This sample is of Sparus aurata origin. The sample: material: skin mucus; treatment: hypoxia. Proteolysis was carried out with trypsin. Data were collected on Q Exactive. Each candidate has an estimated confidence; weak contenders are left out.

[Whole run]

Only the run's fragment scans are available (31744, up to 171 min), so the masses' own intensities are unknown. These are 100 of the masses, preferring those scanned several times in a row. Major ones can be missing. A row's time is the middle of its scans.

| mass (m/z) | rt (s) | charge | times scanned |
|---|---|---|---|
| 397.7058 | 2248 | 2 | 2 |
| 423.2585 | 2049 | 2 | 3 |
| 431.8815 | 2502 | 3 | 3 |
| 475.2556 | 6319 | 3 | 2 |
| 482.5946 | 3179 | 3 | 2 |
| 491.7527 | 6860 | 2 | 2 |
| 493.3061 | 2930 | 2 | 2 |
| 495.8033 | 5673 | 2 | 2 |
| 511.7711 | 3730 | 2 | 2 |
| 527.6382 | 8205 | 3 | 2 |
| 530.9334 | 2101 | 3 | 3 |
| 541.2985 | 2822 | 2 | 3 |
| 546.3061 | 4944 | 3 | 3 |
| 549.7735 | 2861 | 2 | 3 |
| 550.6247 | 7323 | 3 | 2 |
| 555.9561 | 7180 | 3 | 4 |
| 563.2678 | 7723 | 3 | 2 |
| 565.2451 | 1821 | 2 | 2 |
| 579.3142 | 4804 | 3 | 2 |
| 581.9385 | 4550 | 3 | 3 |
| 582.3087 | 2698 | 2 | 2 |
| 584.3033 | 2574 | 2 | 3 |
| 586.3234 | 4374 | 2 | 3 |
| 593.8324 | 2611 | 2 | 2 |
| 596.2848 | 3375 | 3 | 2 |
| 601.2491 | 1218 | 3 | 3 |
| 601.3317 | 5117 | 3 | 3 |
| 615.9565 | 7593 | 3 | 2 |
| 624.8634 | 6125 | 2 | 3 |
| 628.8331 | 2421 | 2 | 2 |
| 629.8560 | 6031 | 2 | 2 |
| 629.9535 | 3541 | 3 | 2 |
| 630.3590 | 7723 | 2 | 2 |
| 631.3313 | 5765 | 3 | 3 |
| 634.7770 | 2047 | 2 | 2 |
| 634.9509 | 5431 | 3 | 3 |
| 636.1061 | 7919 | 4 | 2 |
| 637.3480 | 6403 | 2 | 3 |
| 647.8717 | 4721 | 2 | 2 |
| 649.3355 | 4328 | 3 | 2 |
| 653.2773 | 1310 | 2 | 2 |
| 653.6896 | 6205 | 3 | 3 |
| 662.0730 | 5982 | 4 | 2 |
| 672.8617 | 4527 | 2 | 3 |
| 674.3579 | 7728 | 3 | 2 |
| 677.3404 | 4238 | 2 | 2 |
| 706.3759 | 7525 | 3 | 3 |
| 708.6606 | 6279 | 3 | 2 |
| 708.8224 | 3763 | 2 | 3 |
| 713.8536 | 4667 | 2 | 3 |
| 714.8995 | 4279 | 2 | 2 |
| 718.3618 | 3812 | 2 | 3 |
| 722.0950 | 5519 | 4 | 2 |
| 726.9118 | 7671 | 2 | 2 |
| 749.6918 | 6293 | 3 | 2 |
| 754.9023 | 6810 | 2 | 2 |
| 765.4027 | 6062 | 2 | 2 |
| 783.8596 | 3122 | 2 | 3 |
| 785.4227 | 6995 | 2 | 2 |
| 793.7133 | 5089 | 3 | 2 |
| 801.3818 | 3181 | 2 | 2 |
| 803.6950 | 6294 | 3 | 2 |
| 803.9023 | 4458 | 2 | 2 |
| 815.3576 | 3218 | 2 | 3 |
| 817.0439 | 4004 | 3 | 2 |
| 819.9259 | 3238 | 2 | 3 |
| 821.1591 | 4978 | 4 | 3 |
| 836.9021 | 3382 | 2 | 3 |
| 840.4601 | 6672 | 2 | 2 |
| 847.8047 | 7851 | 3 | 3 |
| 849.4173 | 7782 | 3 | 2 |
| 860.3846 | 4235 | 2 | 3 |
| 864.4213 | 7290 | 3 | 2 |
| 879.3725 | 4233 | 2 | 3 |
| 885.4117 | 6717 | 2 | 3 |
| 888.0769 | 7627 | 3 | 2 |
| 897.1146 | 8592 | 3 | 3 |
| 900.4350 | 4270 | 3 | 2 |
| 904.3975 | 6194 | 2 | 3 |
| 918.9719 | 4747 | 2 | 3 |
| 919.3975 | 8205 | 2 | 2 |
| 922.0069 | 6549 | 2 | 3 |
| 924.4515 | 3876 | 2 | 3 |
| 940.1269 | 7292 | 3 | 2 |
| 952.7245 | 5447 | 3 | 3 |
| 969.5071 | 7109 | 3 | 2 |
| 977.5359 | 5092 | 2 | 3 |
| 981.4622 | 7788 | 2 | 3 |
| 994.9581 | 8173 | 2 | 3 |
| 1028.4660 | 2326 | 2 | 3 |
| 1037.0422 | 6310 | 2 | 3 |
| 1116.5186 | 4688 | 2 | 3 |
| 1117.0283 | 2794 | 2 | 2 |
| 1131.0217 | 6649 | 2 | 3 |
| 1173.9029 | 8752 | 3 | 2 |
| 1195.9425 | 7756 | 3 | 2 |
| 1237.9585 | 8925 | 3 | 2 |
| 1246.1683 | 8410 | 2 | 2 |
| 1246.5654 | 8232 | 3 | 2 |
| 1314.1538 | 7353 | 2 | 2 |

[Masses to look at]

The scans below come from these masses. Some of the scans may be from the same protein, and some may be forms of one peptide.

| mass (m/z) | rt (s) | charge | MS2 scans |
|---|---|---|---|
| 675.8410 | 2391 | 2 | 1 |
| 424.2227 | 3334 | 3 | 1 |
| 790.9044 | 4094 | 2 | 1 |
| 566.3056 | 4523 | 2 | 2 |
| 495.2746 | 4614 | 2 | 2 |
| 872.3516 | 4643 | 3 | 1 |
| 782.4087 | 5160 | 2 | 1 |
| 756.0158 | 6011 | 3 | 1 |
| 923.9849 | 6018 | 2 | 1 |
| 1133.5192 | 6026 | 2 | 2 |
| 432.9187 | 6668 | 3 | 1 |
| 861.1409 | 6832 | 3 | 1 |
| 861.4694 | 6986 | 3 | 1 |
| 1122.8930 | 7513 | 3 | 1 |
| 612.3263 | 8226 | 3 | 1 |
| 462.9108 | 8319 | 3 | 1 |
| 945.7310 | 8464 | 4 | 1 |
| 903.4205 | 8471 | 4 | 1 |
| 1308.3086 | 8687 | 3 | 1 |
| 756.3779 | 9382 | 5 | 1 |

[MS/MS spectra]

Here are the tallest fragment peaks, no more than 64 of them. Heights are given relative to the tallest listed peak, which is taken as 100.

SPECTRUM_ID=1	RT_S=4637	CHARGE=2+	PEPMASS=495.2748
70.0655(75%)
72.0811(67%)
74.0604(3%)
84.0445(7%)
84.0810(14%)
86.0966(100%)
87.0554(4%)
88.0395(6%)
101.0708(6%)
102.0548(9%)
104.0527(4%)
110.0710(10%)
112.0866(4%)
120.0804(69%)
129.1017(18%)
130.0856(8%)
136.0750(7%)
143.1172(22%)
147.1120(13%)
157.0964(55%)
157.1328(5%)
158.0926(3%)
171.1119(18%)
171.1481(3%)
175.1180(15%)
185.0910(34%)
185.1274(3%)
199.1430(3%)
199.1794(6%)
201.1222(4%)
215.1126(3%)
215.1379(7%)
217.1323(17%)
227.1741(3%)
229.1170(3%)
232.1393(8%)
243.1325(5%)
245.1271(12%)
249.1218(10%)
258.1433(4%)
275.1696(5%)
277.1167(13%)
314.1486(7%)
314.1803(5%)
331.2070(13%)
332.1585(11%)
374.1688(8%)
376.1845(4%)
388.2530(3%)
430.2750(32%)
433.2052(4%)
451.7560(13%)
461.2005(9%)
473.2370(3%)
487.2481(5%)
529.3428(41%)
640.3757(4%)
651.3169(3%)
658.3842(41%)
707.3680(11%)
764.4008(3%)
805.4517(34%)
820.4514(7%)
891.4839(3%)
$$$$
Annotated peaks:
175.1180 → y(1)
232.1393 → y(2)
331.2070 → y(3)
430.2750 → y(4)
529.3428 → y(5)
658.3842 → y(6)
805.4517 → y(7)
451.7560 → y(8)^2
185.0910 → b(2)
332.1585 → b(3)
461.2005 → b(4)
158.0926 → y(1)-NH3
215.1126 → y(2)-NH3
314.1803 → y(3)-NH3
640.3757 → y(6)-H2O
314.1486 → b(3)-H2O
157.0964 → a(2)
433.2052 → a(4)
171.1481 → int(VV-CO)
199.1430 → int(VV)
201.1222 → int(EV-CO)
217.1323 → int(PF-CO)
229.1170 → int(EV)
245.1271 → int(PF)
249.1218 → int(FE-CO)
277.1167 → int(FE)
374.1688 → int(PFE)
376.1845 → int(FEV)
473.2370 → int(PFEV)
70.0655 → Imm-P
72.0811 → Imm-V
84.0445 → Imm-E-H2O
102.0548 → Imm-E
112.0866 → Imm-R-NH3
120.0804 → Imm-F
Candidates:
  SPFEVVVGR, probability 0.99
From: Filamin B (FLNB, A0A671XMJ7)

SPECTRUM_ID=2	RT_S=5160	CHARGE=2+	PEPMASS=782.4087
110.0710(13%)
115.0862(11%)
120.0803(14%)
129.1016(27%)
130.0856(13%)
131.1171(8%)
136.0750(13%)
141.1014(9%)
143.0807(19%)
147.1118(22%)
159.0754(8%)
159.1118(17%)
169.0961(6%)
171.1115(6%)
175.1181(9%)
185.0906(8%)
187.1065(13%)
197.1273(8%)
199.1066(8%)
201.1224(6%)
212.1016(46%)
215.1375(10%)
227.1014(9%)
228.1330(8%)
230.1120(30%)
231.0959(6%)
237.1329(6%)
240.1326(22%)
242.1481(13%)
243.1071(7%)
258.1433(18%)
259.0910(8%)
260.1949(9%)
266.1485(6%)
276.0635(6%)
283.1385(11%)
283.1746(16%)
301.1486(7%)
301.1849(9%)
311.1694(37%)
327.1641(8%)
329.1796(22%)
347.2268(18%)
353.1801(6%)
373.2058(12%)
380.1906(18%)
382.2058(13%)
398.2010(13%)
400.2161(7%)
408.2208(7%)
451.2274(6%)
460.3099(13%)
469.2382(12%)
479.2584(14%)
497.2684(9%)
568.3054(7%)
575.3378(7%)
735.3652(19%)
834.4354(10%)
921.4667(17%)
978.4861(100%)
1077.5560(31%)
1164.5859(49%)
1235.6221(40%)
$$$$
Annotated peaks:
147.1118 → y(1)
260.1949 → y(2)
347.2268 → y(3)
460.3099 → y(4)
575.3378 → y(5)
735.3652 → y(6)
834.4354 → y(7)
921.4667 → y(8)
978.4861 → y(9)
1077.5560 → y(10)
1164.5859 → y(11)
1235.6221 → y(12)
143.0807 → b(2)
230.1120 → b(3)
329.1796 → b(4)
400.2161 → b(5)
129.1016 → y(1)-H2O
130.0856 → y(1)-NH3
212.1016 → b(3)-H2O
311.1694 → b(4)-H2O
382.2058 → b(5)-H2O
469.2382 → b(6)-H2O
568.3054 → b(7)-H2O
115.0862 → a(2)
301.1849 → a(4)
159.0754 → int(AS)
159.1118 → int(SV-CO)
169.0961 → int(SV-H2O)
171.1115 → int(VA)
187.1065 → int(SV)
201.1224 → int(LS)
240.1326 → int(ASV-H2O)
258.1433 → int(ASV)
276.0635 → int(C[Carbamidomethyl]D)
Candidates:
  AASVASVGSVC[Carbamidomethyl]DLSLK, probability 0.99
From: Filamin B (FLNB, A0A671XMJ7)

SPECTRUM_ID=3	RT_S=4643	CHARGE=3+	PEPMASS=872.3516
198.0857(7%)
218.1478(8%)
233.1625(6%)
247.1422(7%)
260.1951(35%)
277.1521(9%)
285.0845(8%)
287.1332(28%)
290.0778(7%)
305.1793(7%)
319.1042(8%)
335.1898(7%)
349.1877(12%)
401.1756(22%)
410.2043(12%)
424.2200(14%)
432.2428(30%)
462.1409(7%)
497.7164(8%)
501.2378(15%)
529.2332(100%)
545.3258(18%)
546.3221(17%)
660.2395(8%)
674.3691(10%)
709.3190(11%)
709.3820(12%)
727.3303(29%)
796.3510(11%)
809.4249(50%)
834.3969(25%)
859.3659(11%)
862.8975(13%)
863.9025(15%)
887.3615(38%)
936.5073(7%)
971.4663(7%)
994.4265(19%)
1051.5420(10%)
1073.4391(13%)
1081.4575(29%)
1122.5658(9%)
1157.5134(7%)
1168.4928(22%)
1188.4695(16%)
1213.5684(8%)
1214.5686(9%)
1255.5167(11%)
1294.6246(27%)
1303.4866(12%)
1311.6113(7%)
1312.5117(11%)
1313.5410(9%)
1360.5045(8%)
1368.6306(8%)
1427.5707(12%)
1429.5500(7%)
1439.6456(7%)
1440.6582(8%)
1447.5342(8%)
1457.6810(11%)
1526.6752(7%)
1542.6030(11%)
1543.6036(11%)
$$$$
Annotated peaks:
260.1951 → y(2)
432.2428 → y(4)
545.3258 → y(5)
674.3691 → y(6)
834.3969 → y(7)
994.4265 → y(8)
497.7164 → y(8)^2
1081.4575 → y(9)
1168.4928 → y(10)
1255.5167 → y(11)
1427.5707 → y(13)
1542.6030 → y(14)
401.1756 → b(3)
529.2332 → b(4)
727.3303 → b(6)
887.3615 → b(7)
1073.4391 → b(8)
1188.4695 → b(9)
1303.4866 → b(10)
1360.5045 → b(11)
1447.5342 → b(12)
709.3190 → b(6)-H2O
501.2378 → a(4)
859.3659 → a(7)
290.0778 → int(C[Carbamidomethyl]E)
462.1409 → int(C[Carbamidomethyl]WD)
660.2395 → int(PTC[Carbamidomethyl]WD)
1543.6036 → y(14) 13C
Candidates:
  RDEQPTC[Carbamidomethyl]WDDGSSSC[Carbamidomethyl]C[Carbamidomethyl]ELGDLK, probability 0.99
From: poly(ADP-ribose) glycohydrolase (pargl, A0A671YJW5)

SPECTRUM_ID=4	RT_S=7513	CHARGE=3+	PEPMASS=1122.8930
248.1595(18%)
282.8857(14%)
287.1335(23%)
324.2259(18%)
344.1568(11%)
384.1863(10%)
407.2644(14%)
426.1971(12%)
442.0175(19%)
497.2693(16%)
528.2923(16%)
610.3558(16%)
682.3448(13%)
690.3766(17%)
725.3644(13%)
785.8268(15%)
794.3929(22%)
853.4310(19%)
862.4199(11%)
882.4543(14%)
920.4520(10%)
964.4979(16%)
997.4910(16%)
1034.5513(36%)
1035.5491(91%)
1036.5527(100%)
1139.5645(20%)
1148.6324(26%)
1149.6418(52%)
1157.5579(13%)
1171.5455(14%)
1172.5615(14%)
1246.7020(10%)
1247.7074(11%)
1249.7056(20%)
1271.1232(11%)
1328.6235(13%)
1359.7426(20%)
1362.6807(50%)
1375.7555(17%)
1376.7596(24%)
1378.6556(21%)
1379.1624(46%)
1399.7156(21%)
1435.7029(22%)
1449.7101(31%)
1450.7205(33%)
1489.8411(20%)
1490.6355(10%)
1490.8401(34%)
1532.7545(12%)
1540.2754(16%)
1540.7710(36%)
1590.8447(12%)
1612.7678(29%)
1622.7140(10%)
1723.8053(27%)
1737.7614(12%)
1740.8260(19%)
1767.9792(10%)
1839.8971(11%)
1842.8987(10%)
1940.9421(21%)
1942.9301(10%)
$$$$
Annotated peaks:
528.2923 → y(4)
794.3929 → y(6)
964.4979 → y(8)
1362.6807 → y(12)
1449.7101 → y(13)
725.3644 → y(13)^2
1612.7678 → y(14)
1740.8260 → y(15)
1839.8971 → y(16)
920.4520 → y(16)^2
1940.9421 → y(17)
1271.1232 → y(23)^2
1328.6235 → y(24)^2
1379.1624 → y(25)^2
1435.7029 → y(26)^2
1540.7710 → y(28)^2
287.1335 → b(3)
384.1863 → b(4)
497.2693 → b(5)
610.3558 → b(6)
1723.8053 → y(15)-NH3
324.2259 → int(PLI)
1450.7205 → y(13) 13C
Candidates:
  SAQPLITDN[Deamidated]LDGTVTVQYSPTEAGLHEMHIK, probability 0.60
From: Filamin B (FLNB, A0A671XMJ7), if the peptide is right

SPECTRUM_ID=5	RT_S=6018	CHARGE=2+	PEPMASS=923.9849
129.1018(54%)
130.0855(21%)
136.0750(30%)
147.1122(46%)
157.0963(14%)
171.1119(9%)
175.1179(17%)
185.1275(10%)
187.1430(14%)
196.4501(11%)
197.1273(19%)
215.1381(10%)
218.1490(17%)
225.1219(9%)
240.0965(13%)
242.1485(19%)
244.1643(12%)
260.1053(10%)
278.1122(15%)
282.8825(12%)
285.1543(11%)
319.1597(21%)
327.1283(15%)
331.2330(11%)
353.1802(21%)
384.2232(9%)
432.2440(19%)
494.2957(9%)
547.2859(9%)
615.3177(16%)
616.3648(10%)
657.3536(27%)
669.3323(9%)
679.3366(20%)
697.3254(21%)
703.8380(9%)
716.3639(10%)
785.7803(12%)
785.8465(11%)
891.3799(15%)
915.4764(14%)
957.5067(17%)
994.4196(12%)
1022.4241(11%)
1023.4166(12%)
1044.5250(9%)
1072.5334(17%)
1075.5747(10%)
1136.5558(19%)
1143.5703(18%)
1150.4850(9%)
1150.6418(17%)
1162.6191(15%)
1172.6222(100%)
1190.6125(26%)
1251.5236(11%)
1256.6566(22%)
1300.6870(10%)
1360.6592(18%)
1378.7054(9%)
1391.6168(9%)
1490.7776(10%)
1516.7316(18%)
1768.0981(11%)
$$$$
Annotated peaks:
175.1179 → y(1)
615.3177 → y(6)
716.3639 → y(7)
957.5067 → y(10)
1072.5334 → y(11)
1143.5703 → y(12)
1256.6566 → y(13)
215.1381 → b(2)
197.1273 → b(2)-H2O
187.1430 → a(2)
915.4764 → parent-NH3^2
136.0750 → Imm-Y
Candidates:
  TLNYVLADGALTPTQGGR, probability 0.90
From: TGF-beta-activated kinase 1 and MAP3K7-binding protein 1 (TAB1, A0A671W5R9)

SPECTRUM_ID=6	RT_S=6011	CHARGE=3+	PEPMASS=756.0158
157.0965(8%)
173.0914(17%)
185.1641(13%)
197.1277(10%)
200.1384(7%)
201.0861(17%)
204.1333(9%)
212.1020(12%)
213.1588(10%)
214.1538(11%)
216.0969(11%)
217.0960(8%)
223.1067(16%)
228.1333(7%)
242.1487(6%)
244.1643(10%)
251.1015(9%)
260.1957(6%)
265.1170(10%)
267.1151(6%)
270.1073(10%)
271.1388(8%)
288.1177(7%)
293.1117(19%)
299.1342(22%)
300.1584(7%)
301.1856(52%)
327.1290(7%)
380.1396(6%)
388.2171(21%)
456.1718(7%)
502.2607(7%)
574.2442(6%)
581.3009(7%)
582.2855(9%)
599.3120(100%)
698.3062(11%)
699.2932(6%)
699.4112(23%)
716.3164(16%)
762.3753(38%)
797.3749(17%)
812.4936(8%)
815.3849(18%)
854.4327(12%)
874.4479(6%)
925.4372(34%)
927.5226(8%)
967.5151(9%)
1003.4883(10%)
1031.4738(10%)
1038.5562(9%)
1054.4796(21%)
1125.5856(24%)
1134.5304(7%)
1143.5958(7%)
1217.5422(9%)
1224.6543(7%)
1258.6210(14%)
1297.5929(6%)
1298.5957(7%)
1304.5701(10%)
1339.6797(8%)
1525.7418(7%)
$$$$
Annotated peaks:
204.1333 → y(2)
301.1856 → y(3)
388.2171 → y(4)
502.2607 → y(5)
599.3120 → y(6)
300.1584 → y(6)^2
762.3753 → y(7)
925.4372 → y(8)
1054.4796 → y(9)
1217.5422 → y(10)
1304.5701 → y(11)
242.1487 → b(2)
716.3164 → b(7)
815.3849 → b(8)
581.3009 → y(6)-H2O
582.2855 → y(6)-NH3
698.3062 → b(7)-H2O
699.2932 → b(7)-NH3
797.3749 → b(8)-H2O
1031.4738 → b(10)-H2O
214.1538 → a(2)
157.0965 → int(GV)
212.1020 → int(PN)
216.0969 → int(SQ)
223.1067 → int(SY-CO)
251.1015 → int(SY)
265.1170 → int(YE-CO)
293.1117 → int(YE)
299.1342 → int(PNS)
456.1718 → int(YEY)
Candidates:
  QISSQDGVFSYEYYPNSPGK, probability 0.99
From: Filamin B (FLNB, A0A671XMJ7)

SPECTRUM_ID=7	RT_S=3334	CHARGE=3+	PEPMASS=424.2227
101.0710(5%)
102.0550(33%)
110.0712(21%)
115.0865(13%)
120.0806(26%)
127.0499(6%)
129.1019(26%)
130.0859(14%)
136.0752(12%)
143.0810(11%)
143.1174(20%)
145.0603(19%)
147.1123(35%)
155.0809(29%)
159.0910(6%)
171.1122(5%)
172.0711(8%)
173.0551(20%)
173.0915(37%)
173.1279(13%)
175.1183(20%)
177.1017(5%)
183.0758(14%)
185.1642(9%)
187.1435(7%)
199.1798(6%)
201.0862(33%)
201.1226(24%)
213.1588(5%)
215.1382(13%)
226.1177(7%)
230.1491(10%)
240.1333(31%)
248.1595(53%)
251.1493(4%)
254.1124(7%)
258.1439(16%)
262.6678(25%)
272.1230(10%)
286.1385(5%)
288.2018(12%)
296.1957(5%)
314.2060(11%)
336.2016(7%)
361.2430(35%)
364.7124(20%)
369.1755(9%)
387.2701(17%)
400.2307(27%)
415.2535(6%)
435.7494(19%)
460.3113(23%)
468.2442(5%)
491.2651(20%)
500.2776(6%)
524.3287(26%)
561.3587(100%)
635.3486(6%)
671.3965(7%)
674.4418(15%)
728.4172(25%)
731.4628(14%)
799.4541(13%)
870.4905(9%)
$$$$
Annotated peaks:
175.1183 → y(1)
288.2018 → y(2)
387.2701 → y(3)
524.3287 → y(4)
262.6678 → y(4)^2
671.3965 → y(5)
336.2016 → y(5)^2
728.4172 → y(6)
364.7124 → y(6)^2
799.4541 → y(7)
400.2307 → y(7)^2
870.4905 → y(8)
435.7494 → y(8)^2
201.0862 → b(2)
272.1230 → b(3)
491.2651 → y(9)-H2O^2
183.0758 → b(2)-H2O
254.1124 → b(3)-H2O
102.0550 → a(1)
173.0915 → a(2)
110.0712 → Imm-H
120.0806 → Imm-F
Candidates:
  EAAEAAGFHVLR, probability 0.99
From: Heat shock protein 14 (HSPA14, A0A671WJS2)

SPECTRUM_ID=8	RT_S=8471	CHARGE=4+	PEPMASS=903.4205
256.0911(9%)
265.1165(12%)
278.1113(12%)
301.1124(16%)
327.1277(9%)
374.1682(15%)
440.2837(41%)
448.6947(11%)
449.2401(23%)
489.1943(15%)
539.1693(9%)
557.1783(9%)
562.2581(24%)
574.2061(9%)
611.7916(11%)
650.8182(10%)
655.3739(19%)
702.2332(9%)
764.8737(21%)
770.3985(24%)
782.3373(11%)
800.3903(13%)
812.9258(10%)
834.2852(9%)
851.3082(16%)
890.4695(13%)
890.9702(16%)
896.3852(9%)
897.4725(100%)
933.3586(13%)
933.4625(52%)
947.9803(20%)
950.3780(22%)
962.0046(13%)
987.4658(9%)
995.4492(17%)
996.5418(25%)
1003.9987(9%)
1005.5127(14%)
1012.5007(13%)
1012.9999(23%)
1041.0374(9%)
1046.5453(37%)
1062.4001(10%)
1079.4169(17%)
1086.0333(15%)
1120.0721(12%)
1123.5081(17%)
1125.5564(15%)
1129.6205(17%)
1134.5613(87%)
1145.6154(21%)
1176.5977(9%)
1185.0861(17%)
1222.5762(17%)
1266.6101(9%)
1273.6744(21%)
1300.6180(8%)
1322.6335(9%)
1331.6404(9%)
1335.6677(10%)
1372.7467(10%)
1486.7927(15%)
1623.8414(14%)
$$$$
Annotated peaks:
440.2837 → y(4)
655.3739 → y(6)
770.3985 → y(7)
933.4625 → y(8)
1046.5453 → y(9)
1145.6154 → y(10)
1273.6744 → y(11)
1372.7467 → y(12)
1486.7927 → y(13)
1623.8414 → y(14)
890.4695 → y(16)^2
947.9803 → y(17)^2
1012.5007 → y(18)^2
1086.0333 → y(19)^2
1134.5613 → y(20)^2
1185.0861 → y(21)^2
1266.6101 → y(22)^2
301.1124 → b(3)
574.2061 → b(6)
851.3082 → b(8)
950.3780 → b(9)
1079.4169 → b(10)
1125.5564 → y(20)-H2O^2
1322.6335 → y(23)-NH3^2
557.1783 → b(6)-NH3
834.2852 → b(8)-NH3
933.3586 → b(9)-NH3
1062.4001 → b(10)-NH3
265.1165 → int(TY)
278.1113 → int(YN)
374.1682 → int(PFE)
489.1943 → int(PFEN[Deamidated])
890.9702 → y(16)^2 13C
1012.9999 → y(18)^2 13C
Candidates:
  DNADGTYNVEYTPFEN[Deamidated]GVHNVQVLYDNTPVPK, probability 0.95
From: Filamin B (FLNB, A0A671XMJ7)

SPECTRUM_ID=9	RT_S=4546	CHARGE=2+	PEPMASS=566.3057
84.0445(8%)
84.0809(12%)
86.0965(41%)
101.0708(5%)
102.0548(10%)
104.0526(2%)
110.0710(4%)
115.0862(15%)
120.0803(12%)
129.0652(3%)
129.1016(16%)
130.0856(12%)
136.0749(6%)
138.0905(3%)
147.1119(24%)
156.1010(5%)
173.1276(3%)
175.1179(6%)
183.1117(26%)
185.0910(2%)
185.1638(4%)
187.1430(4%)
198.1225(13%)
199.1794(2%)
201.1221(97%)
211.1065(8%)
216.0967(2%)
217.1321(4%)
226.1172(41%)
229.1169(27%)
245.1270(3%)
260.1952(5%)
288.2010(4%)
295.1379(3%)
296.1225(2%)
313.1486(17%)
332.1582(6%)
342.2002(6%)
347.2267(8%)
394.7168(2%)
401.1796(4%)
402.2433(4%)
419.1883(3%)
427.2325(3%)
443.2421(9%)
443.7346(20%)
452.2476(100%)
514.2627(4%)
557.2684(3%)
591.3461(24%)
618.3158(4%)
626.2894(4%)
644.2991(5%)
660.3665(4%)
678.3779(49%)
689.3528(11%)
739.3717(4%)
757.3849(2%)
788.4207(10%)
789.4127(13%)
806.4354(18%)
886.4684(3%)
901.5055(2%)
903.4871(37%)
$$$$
Annotated peaks:
147.1119 → y(1)
260.1952 → y(2)
347.2267 → y(3)
591.3461 → y(5)
678.3779 → y(6)
806.4354 → y(7)
903.4871 → y(8)
452.2476 → y(8)^2
229.1169 → b(2)
129.1016 → y(1)-H2O
130.0856 → y(1)-NH3
660.3665 → y(6)-H2O
788.4207 → y(7)-H2O
789.4127 → y(7)-NH3
394.7168 → y(7)-H2O^2
886.4684 → y(8)-NH3
443.2421 → y(8)-H2O^2
443.7346 → y(8)-NH3^2
211.1065 → b(2)-H2O
102.0548 → a(1)
201.1221 → a(2)
185.0910 → int(SP)
198.1225 → int(PQ-CO)
216.0967 → int(QS)
217.1321 → int(PF-CO)
226.1172 → int(PQ)
245.1270 → int(PF)
295.1379 → int(PQS-H2O)
313.1486 → int(PQS)
332.1582 → int(SPF)
419.1883 → int(SPFS)
557.2684 → int(PQSPF)
644.2991 → int(PQSPFS)
84.0445 → Imm-E-H2O
84.0809 → Imm-K-NH3
86.0965 → Imm-L/I
101.0708 → Imm-Q
120.0803 → Imm-F
Candidates:
  EVPQSPFSIK, probability 0.99
From: Filamin B (FLNB, A0A671XMJ7)

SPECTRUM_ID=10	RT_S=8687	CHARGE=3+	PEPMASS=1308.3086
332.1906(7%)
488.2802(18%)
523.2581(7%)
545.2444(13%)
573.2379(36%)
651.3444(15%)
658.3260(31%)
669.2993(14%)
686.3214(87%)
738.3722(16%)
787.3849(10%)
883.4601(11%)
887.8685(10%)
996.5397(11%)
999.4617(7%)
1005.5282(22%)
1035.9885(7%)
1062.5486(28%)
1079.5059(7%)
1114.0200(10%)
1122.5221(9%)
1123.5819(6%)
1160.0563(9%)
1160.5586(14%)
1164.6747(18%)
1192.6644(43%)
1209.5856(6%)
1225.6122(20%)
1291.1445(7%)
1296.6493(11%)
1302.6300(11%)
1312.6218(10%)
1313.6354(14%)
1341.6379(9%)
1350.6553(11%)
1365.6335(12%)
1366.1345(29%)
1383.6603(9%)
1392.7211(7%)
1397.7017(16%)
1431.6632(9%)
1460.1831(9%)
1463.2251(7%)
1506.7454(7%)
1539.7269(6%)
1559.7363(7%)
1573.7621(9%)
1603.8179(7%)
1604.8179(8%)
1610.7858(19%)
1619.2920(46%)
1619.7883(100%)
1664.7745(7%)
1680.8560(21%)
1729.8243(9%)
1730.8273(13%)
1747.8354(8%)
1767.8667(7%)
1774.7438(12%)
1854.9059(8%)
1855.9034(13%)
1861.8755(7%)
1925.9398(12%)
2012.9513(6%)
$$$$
Annotated peaks:
332.1906 → y(3)
488.2802 → y(5)
651.3444 → y(6)
738.3722 → y(7)
1005.5282 → y(10)
1062.5486 → y(11)
1225.6122 → y(12)
1296.6493 → y(13)
1397.7017 → y(14)
1680.8560 → y(17)
1767.8667 → y(18)
1854.9059 → y(19)
1925.9398 → y(20)
1619.2920 → y(31)^2
573.2379 → b(5)
686.3214 → b(6)
999.4617 → b(9)
1209.5856 → b(11)
523.2581 → y(11)-NH3^2
1610.7858 → y(31)-NH3^2
669.2993 → b(6)-NH3
1729.8243 → b(15)-NH3
545.2444 → a(5)
658.3260 → a(6)
1302.6300 → parent-NH3^3
1619.7883 → y(31)^2 13C
1730.8273 → b(15)-NH3 13C
1855.9034 → y(19) 13C
Candidates:
  YNGTHIPESPLQFYVNHASSPSVTAYGPGLSYGVANK, probability 0.90
From: Filamin B (FLNB, A0A671XMJ7)

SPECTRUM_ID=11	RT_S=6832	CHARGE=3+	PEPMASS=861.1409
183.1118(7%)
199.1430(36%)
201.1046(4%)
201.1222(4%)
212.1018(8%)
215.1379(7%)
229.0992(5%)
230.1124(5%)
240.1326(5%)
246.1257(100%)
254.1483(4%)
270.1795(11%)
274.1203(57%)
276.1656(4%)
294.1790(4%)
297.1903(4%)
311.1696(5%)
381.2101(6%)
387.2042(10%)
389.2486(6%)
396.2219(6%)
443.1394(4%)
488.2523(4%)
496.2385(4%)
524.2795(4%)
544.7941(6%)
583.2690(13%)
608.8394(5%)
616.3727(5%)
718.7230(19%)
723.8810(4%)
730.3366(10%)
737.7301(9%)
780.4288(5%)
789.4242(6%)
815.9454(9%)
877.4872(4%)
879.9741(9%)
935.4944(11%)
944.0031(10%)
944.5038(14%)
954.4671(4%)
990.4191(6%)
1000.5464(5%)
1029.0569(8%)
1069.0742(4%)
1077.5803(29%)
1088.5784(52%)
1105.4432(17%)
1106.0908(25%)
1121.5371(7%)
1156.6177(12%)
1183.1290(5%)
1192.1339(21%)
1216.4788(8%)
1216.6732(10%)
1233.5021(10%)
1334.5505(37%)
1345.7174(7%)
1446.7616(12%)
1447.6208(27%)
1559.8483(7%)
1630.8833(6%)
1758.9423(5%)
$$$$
Annotated peaks:
276.1656 → y(2)
389.2486 → y(3)
616.3727 → y(5)
877.4872 → y(7)
1088.5784 → y(9)
544.7941 → y(9)^2
1216.6732 → y(10)
608.8394 → y(10)^2
1345.7174 → y(11)
1446.7616 → y(12)
723.8810 → y(12)^2
1559.8483 → y(13)
780.4288 → y(13)^2
1630.8833 → y(14)
815.9454 → y(14)^2
1758.9423 → y(15)
879.9741 → y(15)^2
944.0031 → y(16)^2
1000.5464 → y(17)^2
1029.0569 → y(18)^2
1077.5803 → y(19)^2
1106.0908 → y(20)^2
1156.6177 → y(21)^2
1192.1339 → y(22)^2
199.1430 → b(2)
270.1795 → b(3)
935.4944 → y(16)-NH3^2
1069.0742 → y(19)-NH3^2
1183.1290 → y(22)-H2O^2
212.1018 → int(PN)
215.1379 → int(LT)
230.1124 → int(ATG)
396.2219 → int(PGLQ)
524.2795 → int(PGLQQ)
944.5038 → y(16)^2 13C
Candidates:
  VVATGPGLQQALTEKPNNFNIITR, probability 0.99
From: Filamin B (FLNB, A0A671XMJ7)

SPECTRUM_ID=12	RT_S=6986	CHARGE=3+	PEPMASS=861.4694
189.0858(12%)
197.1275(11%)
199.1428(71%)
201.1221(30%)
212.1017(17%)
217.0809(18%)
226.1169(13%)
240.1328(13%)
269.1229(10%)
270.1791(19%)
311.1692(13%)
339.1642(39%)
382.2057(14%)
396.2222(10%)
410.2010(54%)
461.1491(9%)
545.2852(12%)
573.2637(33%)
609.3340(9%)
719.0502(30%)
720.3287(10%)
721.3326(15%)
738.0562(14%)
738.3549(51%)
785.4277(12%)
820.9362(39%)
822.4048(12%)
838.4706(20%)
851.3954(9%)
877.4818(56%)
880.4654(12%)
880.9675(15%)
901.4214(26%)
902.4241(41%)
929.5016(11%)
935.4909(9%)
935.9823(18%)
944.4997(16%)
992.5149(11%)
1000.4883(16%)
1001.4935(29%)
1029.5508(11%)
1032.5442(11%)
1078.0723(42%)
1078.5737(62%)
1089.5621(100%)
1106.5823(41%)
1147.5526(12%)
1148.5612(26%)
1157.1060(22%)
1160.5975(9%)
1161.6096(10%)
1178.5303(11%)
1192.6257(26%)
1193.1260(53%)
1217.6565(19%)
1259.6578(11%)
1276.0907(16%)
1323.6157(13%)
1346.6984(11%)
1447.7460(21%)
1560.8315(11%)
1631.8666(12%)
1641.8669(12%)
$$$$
Compared with scan 11, the neutral mass is about 0.99 Da heavier. Recurring here: scan 11's b(2), b(3) and y(7). Shifted by that mass, divided by the ion's charge: that scan's y(9) to 1089.5621, y(9)^2 to 545.2852, y(10) to 1217.6565, y(10)^2 to 609.3340, y(11) to 1346.6984.
Annotated peaks:
877.4818 → y(7)
992.5149 → y(8)
1089.5621 → y(9)
545.2852 → y(9)^2
1217.6565 → y(10)
609.3340 → y(10)^2
1346.6984 → y(11)
1447.7460 → y(12)
1560.8315 → y(13)
1631.8666 → y(14)
880.4654 → y(15)^2
944.4997 → y(16)^2
1029.5508 → y(18)^2
1078.0723 → y(19)^2
1106.5823 → y(20)^2
1157.1060 → y(21)^2
1192.6257 → y(22)^2
199.1428 → b(2)
270.1791 → b(3)
935.4909 → y(16)-H2O^2
935.9823 → y(16)-NH3^2
212.1017 → int(GPG)
396.2222 → int(PGLQ)
880.9675 → y(15)^2 13C
1078.5737 → y(19)^2 13C
1193.1260 → y(22)^2 13C
Candidates:
  VVATGPGLQQALTEKPN[Deamidated]NFNIITR, probability 0.95
From: Filamin B (FLNB, A0A671XMJ7)

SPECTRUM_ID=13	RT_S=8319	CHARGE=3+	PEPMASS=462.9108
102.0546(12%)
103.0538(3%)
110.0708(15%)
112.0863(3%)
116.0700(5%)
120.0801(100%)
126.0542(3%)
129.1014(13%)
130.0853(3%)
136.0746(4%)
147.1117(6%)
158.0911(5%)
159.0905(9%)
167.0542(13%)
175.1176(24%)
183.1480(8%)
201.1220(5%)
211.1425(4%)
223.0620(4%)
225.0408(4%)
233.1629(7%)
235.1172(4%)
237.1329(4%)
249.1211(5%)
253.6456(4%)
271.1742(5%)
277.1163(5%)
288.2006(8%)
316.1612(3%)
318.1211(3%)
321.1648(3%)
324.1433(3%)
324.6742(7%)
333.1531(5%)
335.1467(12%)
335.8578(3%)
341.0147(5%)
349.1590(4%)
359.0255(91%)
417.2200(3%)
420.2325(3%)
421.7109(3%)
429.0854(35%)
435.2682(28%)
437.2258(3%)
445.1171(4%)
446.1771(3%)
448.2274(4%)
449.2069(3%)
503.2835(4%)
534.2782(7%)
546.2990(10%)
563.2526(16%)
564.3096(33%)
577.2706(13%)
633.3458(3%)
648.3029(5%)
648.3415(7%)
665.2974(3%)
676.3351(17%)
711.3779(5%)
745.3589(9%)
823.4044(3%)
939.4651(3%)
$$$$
Annotated peaks:
175.1176 → y(1)
288.2006 → y(2)
435.2682 → y(3)
564.3096 → y(4)
711.3779 → y(5)
349.1590 → b(4)
448.2274 → b(5)
563.2526 → b(6)
676.3351 → b(7)
823.4044 → b(8)
158.0911 → y(1)-NH3
271.1742 → y(2)-NH3
546.2990 → y(4)-H2O
321.1648 → a(4)
420.2325 → a(5)
648.3415 → a(7)
235.1172 → int(PH)
237.1329 → int(HV)
249.1211 → int(FE-CO)
277.1163 → int(FE)
102.0546 → Imm-E
110.0708 → Imm-H
112.0863 → Imm-R-NH3
120.0801 → Imm-F
Candidates:
  GGPHVDLFEFIR, probability 0.99
From: poly(ADP-ribose) glycohydrolase (pargl, A0A671YJW5)

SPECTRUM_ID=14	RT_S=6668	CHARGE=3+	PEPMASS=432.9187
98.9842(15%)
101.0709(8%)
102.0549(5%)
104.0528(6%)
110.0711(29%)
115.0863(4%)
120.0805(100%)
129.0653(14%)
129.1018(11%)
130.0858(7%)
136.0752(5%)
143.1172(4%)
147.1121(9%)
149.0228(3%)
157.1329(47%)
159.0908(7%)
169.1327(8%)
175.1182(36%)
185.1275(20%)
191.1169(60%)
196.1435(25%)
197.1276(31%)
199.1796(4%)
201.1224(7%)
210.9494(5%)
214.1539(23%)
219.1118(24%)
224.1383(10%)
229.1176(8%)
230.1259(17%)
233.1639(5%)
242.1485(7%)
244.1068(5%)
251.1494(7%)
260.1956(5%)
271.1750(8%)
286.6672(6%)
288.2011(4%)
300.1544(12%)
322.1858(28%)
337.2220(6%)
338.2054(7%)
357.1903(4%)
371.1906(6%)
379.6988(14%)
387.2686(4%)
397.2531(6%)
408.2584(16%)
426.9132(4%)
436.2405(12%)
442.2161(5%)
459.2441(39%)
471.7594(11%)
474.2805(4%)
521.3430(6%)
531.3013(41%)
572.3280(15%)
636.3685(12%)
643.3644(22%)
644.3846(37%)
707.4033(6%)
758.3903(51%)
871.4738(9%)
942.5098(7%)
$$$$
Annotated peaks:
175.1182 → y(1)
322.1858 → y(2)
459.2441 → y(3)
230.1259 → y(3)^2
572.3280 → y(4)
286.6672 → y(4)^2
643.3644 → y(5)
758.3903 → y(6)
379.6988 → y(6)^2
871.4738 → y(7)
436.2405 → y(7)^2
942.5098 → y(8)
471.7594 → y(8)^2
242.1485 → b(2)
442.2161 → y(3)-NH3
224.1383 → b(2)-H2O
337.2220 → b(3)-H2O
338.2054 → b(3)-NH3
408.2584 → b(4)-H2O
521.3430 → b(5)-H2O
636.3685 → b(6)-H2O
707.4033 → b(7)-H2O
101.0709 → a(1)
214.1539 → a(2)
426.9132 → parent-H2O^3
157.1329 → int(LA-CO)
185.1275 → int(LA)
201.1224 → int(ID-CO)
229.1176 → int(ID)
251.1494 → int(LH)
300.1544 → int(AID)
371.1906 → int(AIDA)
110.0711 → Imm-H
120.0805 → Imm-F
Candidates:
  QILAIDALHFR, probability 0.99
From: poly(ADP-ribose) glycohydrolase (pargl, A0A671YJW5)

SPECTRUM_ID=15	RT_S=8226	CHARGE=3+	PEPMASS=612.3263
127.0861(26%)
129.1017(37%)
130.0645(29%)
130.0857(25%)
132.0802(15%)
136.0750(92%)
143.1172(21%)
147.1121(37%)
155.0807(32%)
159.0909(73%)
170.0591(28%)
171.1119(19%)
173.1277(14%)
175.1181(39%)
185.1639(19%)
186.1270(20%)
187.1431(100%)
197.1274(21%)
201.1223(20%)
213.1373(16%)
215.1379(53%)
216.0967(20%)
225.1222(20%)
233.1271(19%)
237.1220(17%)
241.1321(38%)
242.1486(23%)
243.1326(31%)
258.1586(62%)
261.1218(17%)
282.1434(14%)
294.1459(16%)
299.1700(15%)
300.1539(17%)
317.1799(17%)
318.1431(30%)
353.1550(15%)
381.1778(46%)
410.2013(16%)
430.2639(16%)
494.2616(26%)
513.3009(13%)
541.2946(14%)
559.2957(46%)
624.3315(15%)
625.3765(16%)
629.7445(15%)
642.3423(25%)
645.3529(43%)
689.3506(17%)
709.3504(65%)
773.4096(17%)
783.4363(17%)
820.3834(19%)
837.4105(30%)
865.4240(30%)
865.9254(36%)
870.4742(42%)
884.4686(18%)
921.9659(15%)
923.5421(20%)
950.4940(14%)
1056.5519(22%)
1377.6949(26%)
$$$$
Annotated peaks:
147.1121 → y(1)
294.1459 → y(2)
381.1778 → y(3)
494.2616 → y(4)
709.3504 → y(6)
837.4105 → y(7)
950.4940 → y(8)
215.1379 → b(2)
513.3009 → b(5)
642.3423 → b(6)
884.4686 → b(8)
129.1017 → y(1)-H2O
130.0857 → y(1)-NH3
317.1799 → y(3)-CH4SO
430.2639 → y(4)-CH4SO
645.3529 → y(6)-CH4SO
773.4096 → y(7)-CH4SO
820.3834 → y(7)-NH3
410.2013 → y(7)-H2O^2
197.1274 → b(2)-H2O
624.3315 → b(6)-H2O
187.1431 → a(2)
282.1434 → int(GLE-H2O)
299.1700 → int(LQG)
300.1539 → int(GLE)
Candidates:
  TLQGLEIELQSQLSM[Oxidation]K with an M+1 precursor, probability 0.90
From: Keratin, type I cytoskeletal 13-like (LOC115575999, A0A671WEC4) (or a close relative)

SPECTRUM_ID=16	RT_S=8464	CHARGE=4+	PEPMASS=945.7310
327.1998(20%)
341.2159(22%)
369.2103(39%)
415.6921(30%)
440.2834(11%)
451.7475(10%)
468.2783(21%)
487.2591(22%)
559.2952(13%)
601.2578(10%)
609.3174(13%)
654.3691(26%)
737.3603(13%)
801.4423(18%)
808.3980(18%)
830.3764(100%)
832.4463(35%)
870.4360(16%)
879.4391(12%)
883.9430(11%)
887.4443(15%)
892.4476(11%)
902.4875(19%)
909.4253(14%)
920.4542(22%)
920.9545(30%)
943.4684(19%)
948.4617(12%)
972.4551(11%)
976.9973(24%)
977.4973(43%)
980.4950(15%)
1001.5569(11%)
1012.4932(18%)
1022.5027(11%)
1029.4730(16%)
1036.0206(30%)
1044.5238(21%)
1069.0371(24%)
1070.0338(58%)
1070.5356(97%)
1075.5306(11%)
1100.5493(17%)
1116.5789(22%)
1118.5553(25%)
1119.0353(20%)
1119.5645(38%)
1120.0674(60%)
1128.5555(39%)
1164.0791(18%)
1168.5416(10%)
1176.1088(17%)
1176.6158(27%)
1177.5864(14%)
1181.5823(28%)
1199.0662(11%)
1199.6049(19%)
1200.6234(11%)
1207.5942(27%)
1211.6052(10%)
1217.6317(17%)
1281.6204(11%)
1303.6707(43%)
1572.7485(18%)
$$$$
Annotated peaks:
832.4463 → y(7)
1044.5238 → y(9)
1181.5823 → y(10)
1572.7485 → y(13)
1036.0206 → y(18)^2
1128.5555 → y(20)^2
1164.0791 → y(21)^2
1207.5942 → y(22)^2
920.4542 → y(33)^4
654.3691 → b(6)
801.4423 → b(7)
902.4875 → b(8)
451.7475 → b(8)^2
1001.5569 → b(9)
1116.5789 → b(10)
1217.6317 → b(11)
609.3174 → b(11)^2
1119.5645 → y(20)-H2O^2
1120.0674 → y(20)-H2O^2 13C
Candidates:
  VMRPAVFTVDTFSAGQGQITVYLDHPDGTREELK with an M+2 precursor, probability 0.90
From: Filamin B (FLNB, A0A671XMJ7)

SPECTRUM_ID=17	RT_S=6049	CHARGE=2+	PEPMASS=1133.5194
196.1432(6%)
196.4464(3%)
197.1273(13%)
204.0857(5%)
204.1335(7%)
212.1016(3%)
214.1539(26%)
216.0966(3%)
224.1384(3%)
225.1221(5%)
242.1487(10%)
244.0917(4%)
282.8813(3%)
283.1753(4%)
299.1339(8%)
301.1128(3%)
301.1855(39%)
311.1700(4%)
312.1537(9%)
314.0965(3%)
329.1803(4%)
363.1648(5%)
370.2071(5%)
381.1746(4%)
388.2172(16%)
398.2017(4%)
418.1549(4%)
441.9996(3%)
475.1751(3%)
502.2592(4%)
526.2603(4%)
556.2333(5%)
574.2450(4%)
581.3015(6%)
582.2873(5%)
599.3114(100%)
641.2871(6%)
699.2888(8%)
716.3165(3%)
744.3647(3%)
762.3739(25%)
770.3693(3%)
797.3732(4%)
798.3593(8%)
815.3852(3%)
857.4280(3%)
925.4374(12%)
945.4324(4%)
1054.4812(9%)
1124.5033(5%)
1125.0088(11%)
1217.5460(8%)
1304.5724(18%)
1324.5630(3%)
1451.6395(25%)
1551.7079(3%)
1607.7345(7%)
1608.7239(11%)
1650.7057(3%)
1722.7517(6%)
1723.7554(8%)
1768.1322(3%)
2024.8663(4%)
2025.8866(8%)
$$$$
Same neutral mass as scan 6, in a different charge state. Recurring here: scan 6's y(4), y(5), y(6), y(7), y(8), y(9), y(10) and y(11).
Annotated peaks:
204.1335 → y(2)
301.1855 → y(3)
388.2172 → y(4)
502.2592 → y(5)
599.3114 → y(6)
762.3739 → y(7)
925.4374 → y(8)
1054.4812 → y(9)
1217.5460 → y(10)
1304.5724 → y(11)
1451.6395 → y(12)
1607.7345 → y(14)
1722.7517 → y(15)
2024.8663 → y(18)
242.1487 → b(2)
329.1803 → b(3)
716.3165 → b(7)
815.3852 → b(8)
283.1753 → y(3)-H2O
370.2071 → y(4)-H2O
581.3015 → y(6)-H2O
582.2873 → y(6)-NH3
744.3647 → y(7)-H2O
224.1384 → b(2)-H2O
225.1221 → b(2)-NH3
311.1700 → b(3)-H2O
312.1537 → b(3)-NH3
398.2017 → b(4)-H2O
526.2603 → b(5)-H2O
641.2871 → b(6)-H2O
699.2888 → b(7)-NH3
797.3732 → b(8)-H2O
798.3593 → b(8)-NH3
945.4324 → b(9)-NH3
1324.5630 → b(12)-NH3
214.1539 → a(2)
1124.5033 → parent-H2O^2
1125.0088 → parent-NH3^2
212.1016 → int(PN)
216.0966 → int(SQ)
244.0917 → int(QD)
299.1339 → int(PNS)
301.1128 → int(QDG)
418.1549 → int(SSQD)
1723.7554 → y(15) 13C
2025.8866 → y(18) 13C
Candidates:
  QISSQDGVFSYEYYPNSPGK, probability 0.99
From: Filamin B (FLNB, A0A671XMJ7)

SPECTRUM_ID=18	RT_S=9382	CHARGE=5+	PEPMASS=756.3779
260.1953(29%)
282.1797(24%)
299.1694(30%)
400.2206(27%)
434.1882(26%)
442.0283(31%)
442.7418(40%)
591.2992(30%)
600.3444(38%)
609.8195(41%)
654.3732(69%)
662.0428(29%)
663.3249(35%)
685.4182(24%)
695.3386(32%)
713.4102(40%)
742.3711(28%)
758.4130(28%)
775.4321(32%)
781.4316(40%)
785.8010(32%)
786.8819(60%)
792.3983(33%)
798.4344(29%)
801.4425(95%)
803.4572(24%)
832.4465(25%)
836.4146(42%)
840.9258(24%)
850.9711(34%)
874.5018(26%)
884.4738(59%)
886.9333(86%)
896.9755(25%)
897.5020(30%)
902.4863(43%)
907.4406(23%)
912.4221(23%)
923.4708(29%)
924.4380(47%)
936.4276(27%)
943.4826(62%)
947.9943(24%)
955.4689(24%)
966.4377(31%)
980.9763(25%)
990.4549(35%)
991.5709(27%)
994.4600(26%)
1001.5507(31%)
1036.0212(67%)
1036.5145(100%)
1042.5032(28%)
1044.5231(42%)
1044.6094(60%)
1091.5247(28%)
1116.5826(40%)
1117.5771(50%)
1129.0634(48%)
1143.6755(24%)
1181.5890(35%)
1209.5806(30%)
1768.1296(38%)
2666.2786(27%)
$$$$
Annotated peaks:
260.1953 → y(2)
775.4321 → y(6)
832.4465 → y(7)
1044.5231 → y(9)
1181.5890 → y(10)
591.2992 → y(10)^2
786.8819 → y(13)^2
836.4146 → y(14)^2
886.9333 → y(15)^2
943.4826 → y(16)^2
1036.0212 → y(18)^2
654.3732 → b(6)
801.4425 → b(7)
902.4863 → b(8)
1001.5507 → b(9)
1116.5826 → b(10)
1091.5247 → y(19)-NH3^2
884.4738 → b(8)-H2O
442.7418 → b(8)-H2O^2
299.1694 → int(GQI)
1036.5145 → y(18)^2 13C
1117.5771 → b(10) 13C
Candidates:
  VMRPAVFTVDTFSAGQGQITVYLDHPDGTREELK, probability 0.90
From: Filamin B (FLNB, A0A671XMJ7)

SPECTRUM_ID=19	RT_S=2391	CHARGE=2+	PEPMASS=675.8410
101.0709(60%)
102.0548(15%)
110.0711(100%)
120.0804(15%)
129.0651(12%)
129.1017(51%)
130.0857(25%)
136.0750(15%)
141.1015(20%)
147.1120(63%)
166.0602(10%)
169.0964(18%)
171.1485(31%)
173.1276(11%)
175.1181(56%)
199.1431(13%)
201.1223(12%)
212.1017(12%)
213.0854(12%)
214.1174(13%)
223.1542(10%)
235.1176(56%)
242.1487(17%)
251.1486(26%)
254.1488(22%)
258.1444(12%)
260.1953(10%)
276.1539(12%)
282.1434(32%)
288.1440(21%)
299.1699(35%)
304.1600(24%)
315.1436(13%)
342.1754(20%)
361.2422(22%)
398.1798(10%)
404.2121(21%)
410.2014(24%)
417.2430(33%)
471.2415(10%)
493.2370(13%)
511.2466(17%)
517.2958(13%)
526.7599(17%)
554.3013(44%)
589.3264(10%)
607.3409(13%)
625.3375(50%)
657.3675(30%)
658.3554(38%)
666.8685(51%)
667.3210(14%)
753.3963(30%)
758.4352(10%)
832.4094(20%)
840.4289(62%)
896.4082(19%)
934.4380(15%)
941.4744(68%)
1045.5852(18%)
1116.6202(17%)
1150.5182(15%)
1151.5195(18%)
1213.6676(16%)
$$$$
Annotated peaks:
175.1181 → y(1)
304.1600 → y(2)
417.2430 → y(3)
554.3013 → y(4)
625.3375 → y(5)
753.3963 → y(6)
840.4289 → y(7)
941.4744 → y(8)
471.2415 → y(8)^2
282.1434 → b(3)
410.2014 → b(4)
511.2466 → b(5)
934.4380 → b(9)
526.7599 → y(9)-NH3^2
493.2370 → b(5)-H2O
254.1488 → a(3)
667.3210 → parent-NH3^2
299.1699 → int(GLQ)
101.0709 → Imm-Q
102.0548 → Imm-E
110.0711 → Imm-H
Candidates:
  [Gln->pyro-Glu]-QGLQTSQAHLER, probability 0.99
From: GTPase-activating protein and VPS9 domain-containing protein 1 (GAPVD1, A0A671UMW0)
Probable co-eluting peptide: HPASTVQILGAEK, charge 2, m/z 675.87; its peaks: y(1) 147.1120, b(2) 235.1176, y(2) 276.1539, y(4) 404.2121, y(5) 517.2958, y(7) 758.4352, y(10) 1045.5852, y(11) 1116.6202, y(12) 1213.6676

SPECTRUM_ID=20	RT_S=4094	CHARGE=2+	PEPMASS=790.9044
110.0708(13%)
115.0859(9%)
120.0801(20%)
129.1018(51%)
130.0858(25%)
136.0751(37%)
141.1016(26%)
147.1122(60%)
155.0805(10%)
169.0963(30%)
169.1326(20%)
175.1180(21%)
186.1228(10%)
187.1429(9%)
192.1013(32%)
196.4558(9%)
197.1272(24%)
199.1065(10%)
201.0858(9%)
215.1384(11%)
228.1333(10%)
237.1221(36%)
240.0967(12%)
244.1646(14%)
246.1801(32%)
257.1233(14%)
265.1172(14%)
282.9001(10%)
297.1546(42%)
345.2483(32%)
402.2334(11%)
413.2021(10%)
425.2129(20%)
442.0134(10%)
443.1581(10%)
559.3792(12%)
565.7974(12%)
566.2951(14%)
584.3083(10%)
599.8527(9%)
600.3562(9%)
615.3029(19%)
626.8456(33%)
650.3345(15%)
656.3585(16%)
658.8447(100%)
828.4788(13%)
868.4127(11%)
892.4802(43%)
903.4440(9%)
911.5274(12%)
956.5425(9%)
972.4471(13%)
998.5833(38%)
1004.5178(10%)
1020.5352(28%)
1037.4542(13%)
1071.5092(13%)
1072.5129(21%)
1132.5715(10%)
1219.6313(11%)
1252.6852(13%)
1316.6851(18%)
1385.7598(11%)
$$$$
Annotated peaks:
147.1122 → y(1)
246.1801 → y(2)
345.2483 → y(3)
559.3792 → y(5)
892.4802 → y(8)
1020.5352 → y(9)
1219.6313 → y(11)
1316.6851 → y(12)
658.8447 → y(12)^2
265.1172 → b(2)
129.1018 → y(1)-H2O
130.0858 → y(1)-NH3
828.4788 → y(8)-CH4SO
956.5425 → y(9)-CH4SO
565.7974 → y(10)-H2O^2
1252.6852 → y(12)-CH4SO
626.8456 → y(12)-CH4SO^2
650.3345 → y(12)-NH3^2
237.1221 → a(2)
297.1546 → int(PAQ)
425.2129 → int(PAQQ)
136.0751 → Imm-Y
566.2951 → y(10)-H2O^2 13C
Candidates:
  YTPAQQGEM[Oxidation]TIVVK, probability 0.99
From: Filamin B (FLNB, A0A671XMJ7)

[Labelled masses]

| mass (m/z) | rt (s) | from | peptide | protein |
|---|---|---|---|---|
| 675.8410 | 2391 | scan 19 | [Gln->pyro-Glu]-QGLQTSQAHLER | GAPVD1 |
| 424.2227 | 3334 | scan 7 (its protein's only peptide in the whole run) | EAAEAAGFHVLR | HSPA14 (rests on one peptide) |
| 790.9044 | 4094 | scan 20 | YTPAQQGEM[Oxidation]TIVVK | FLNB |
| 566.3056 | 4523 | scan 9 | EVPQSPFSIK | FLNB |
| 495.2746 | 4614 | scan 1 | SPFEVVVGR | FLNB |
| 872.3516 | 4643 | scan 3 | RDEQPTC[Carbamidomethyl]WDDGSSSC[Carbamidomethyl]C[Carbamidomethyl]ELGDLK | pargl |
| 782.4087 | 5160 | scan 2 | AASVASVGSVC[Carbamidomethyl]DLSLK | FLNB |
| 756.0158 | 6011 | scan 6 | QISSQDGVFSYEYYPNSPGK | FLNB |
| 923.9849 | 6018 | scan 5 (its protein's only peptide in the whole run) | TLNYVLADGALTPTQGGR | TAB1 (rests on one peptide) |
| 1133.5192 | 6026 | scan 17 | QISSQDGVFSYEYYPNSPGK | FLNB |
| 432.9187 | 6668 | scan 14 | QILAIDALHFR | pargl |
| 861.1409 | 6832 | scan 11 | VVATGPGLQQALTEKPNNFNIITR | FLNB |
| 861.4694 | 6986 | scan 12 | VVATGPGLQQALTEKPN[Deamidated]NFNIITR | FLNB |
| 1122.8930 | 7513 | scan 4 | SAQPLITDN[Deamidated]LDGTVTVQYSPTEAGLHEMHIK (uncertain) | FLNB, if the peptide is right |
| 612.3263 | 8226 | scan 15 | TLQGLEIELQSQLSM[Oxidation]K with an M+1 precursor | Keratin, type I cytoskeletal 13-like (A0A671WEC4) (or a close relative) |
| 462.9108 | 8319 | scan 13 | GGPHVDLFEFIR | pargl |
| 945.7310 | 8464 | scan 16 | VMRPAVFTVDTFSAGQGQITVYLDHPDGTREELK with an M+2 precursor | FLNB |
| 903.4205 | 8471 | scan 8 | DNADGTYNVEYTPFEN[Deamidated]GVHNVQVLYDNTPVPK | FLNB |
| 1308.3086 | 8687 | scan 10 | YNGTHIPESPLQFYVNHASSPSVTAYGPGLSYGVANK | FLNB |
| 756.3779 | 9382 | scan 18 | VMRPAVFTVDTFSAGQGQITVYLDHPDGTREELK | FLNB |

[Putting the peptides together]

- Scans 1, 2, 6, 8, 9, 10, 11, 12, 16, 17, 18 and 20: 9 peptides of Filamin B (FLNB, A0A671XMJ7). These scans cover residues 270-303, 503-522, 537-545, 829-838, 905-918, 1292-1323, 1339-1362, 1786-1822 and 2089-2104 of its 2588 residues. Scan 4 may belong here too.
- Scans 3, 13 and 14: 3 peptides of poly(ADP-ribose) glycohydrolase (pargl, A0A671YJW5). These scans cover residues 152-173, 535-545 and 654-665 of its 675 residues.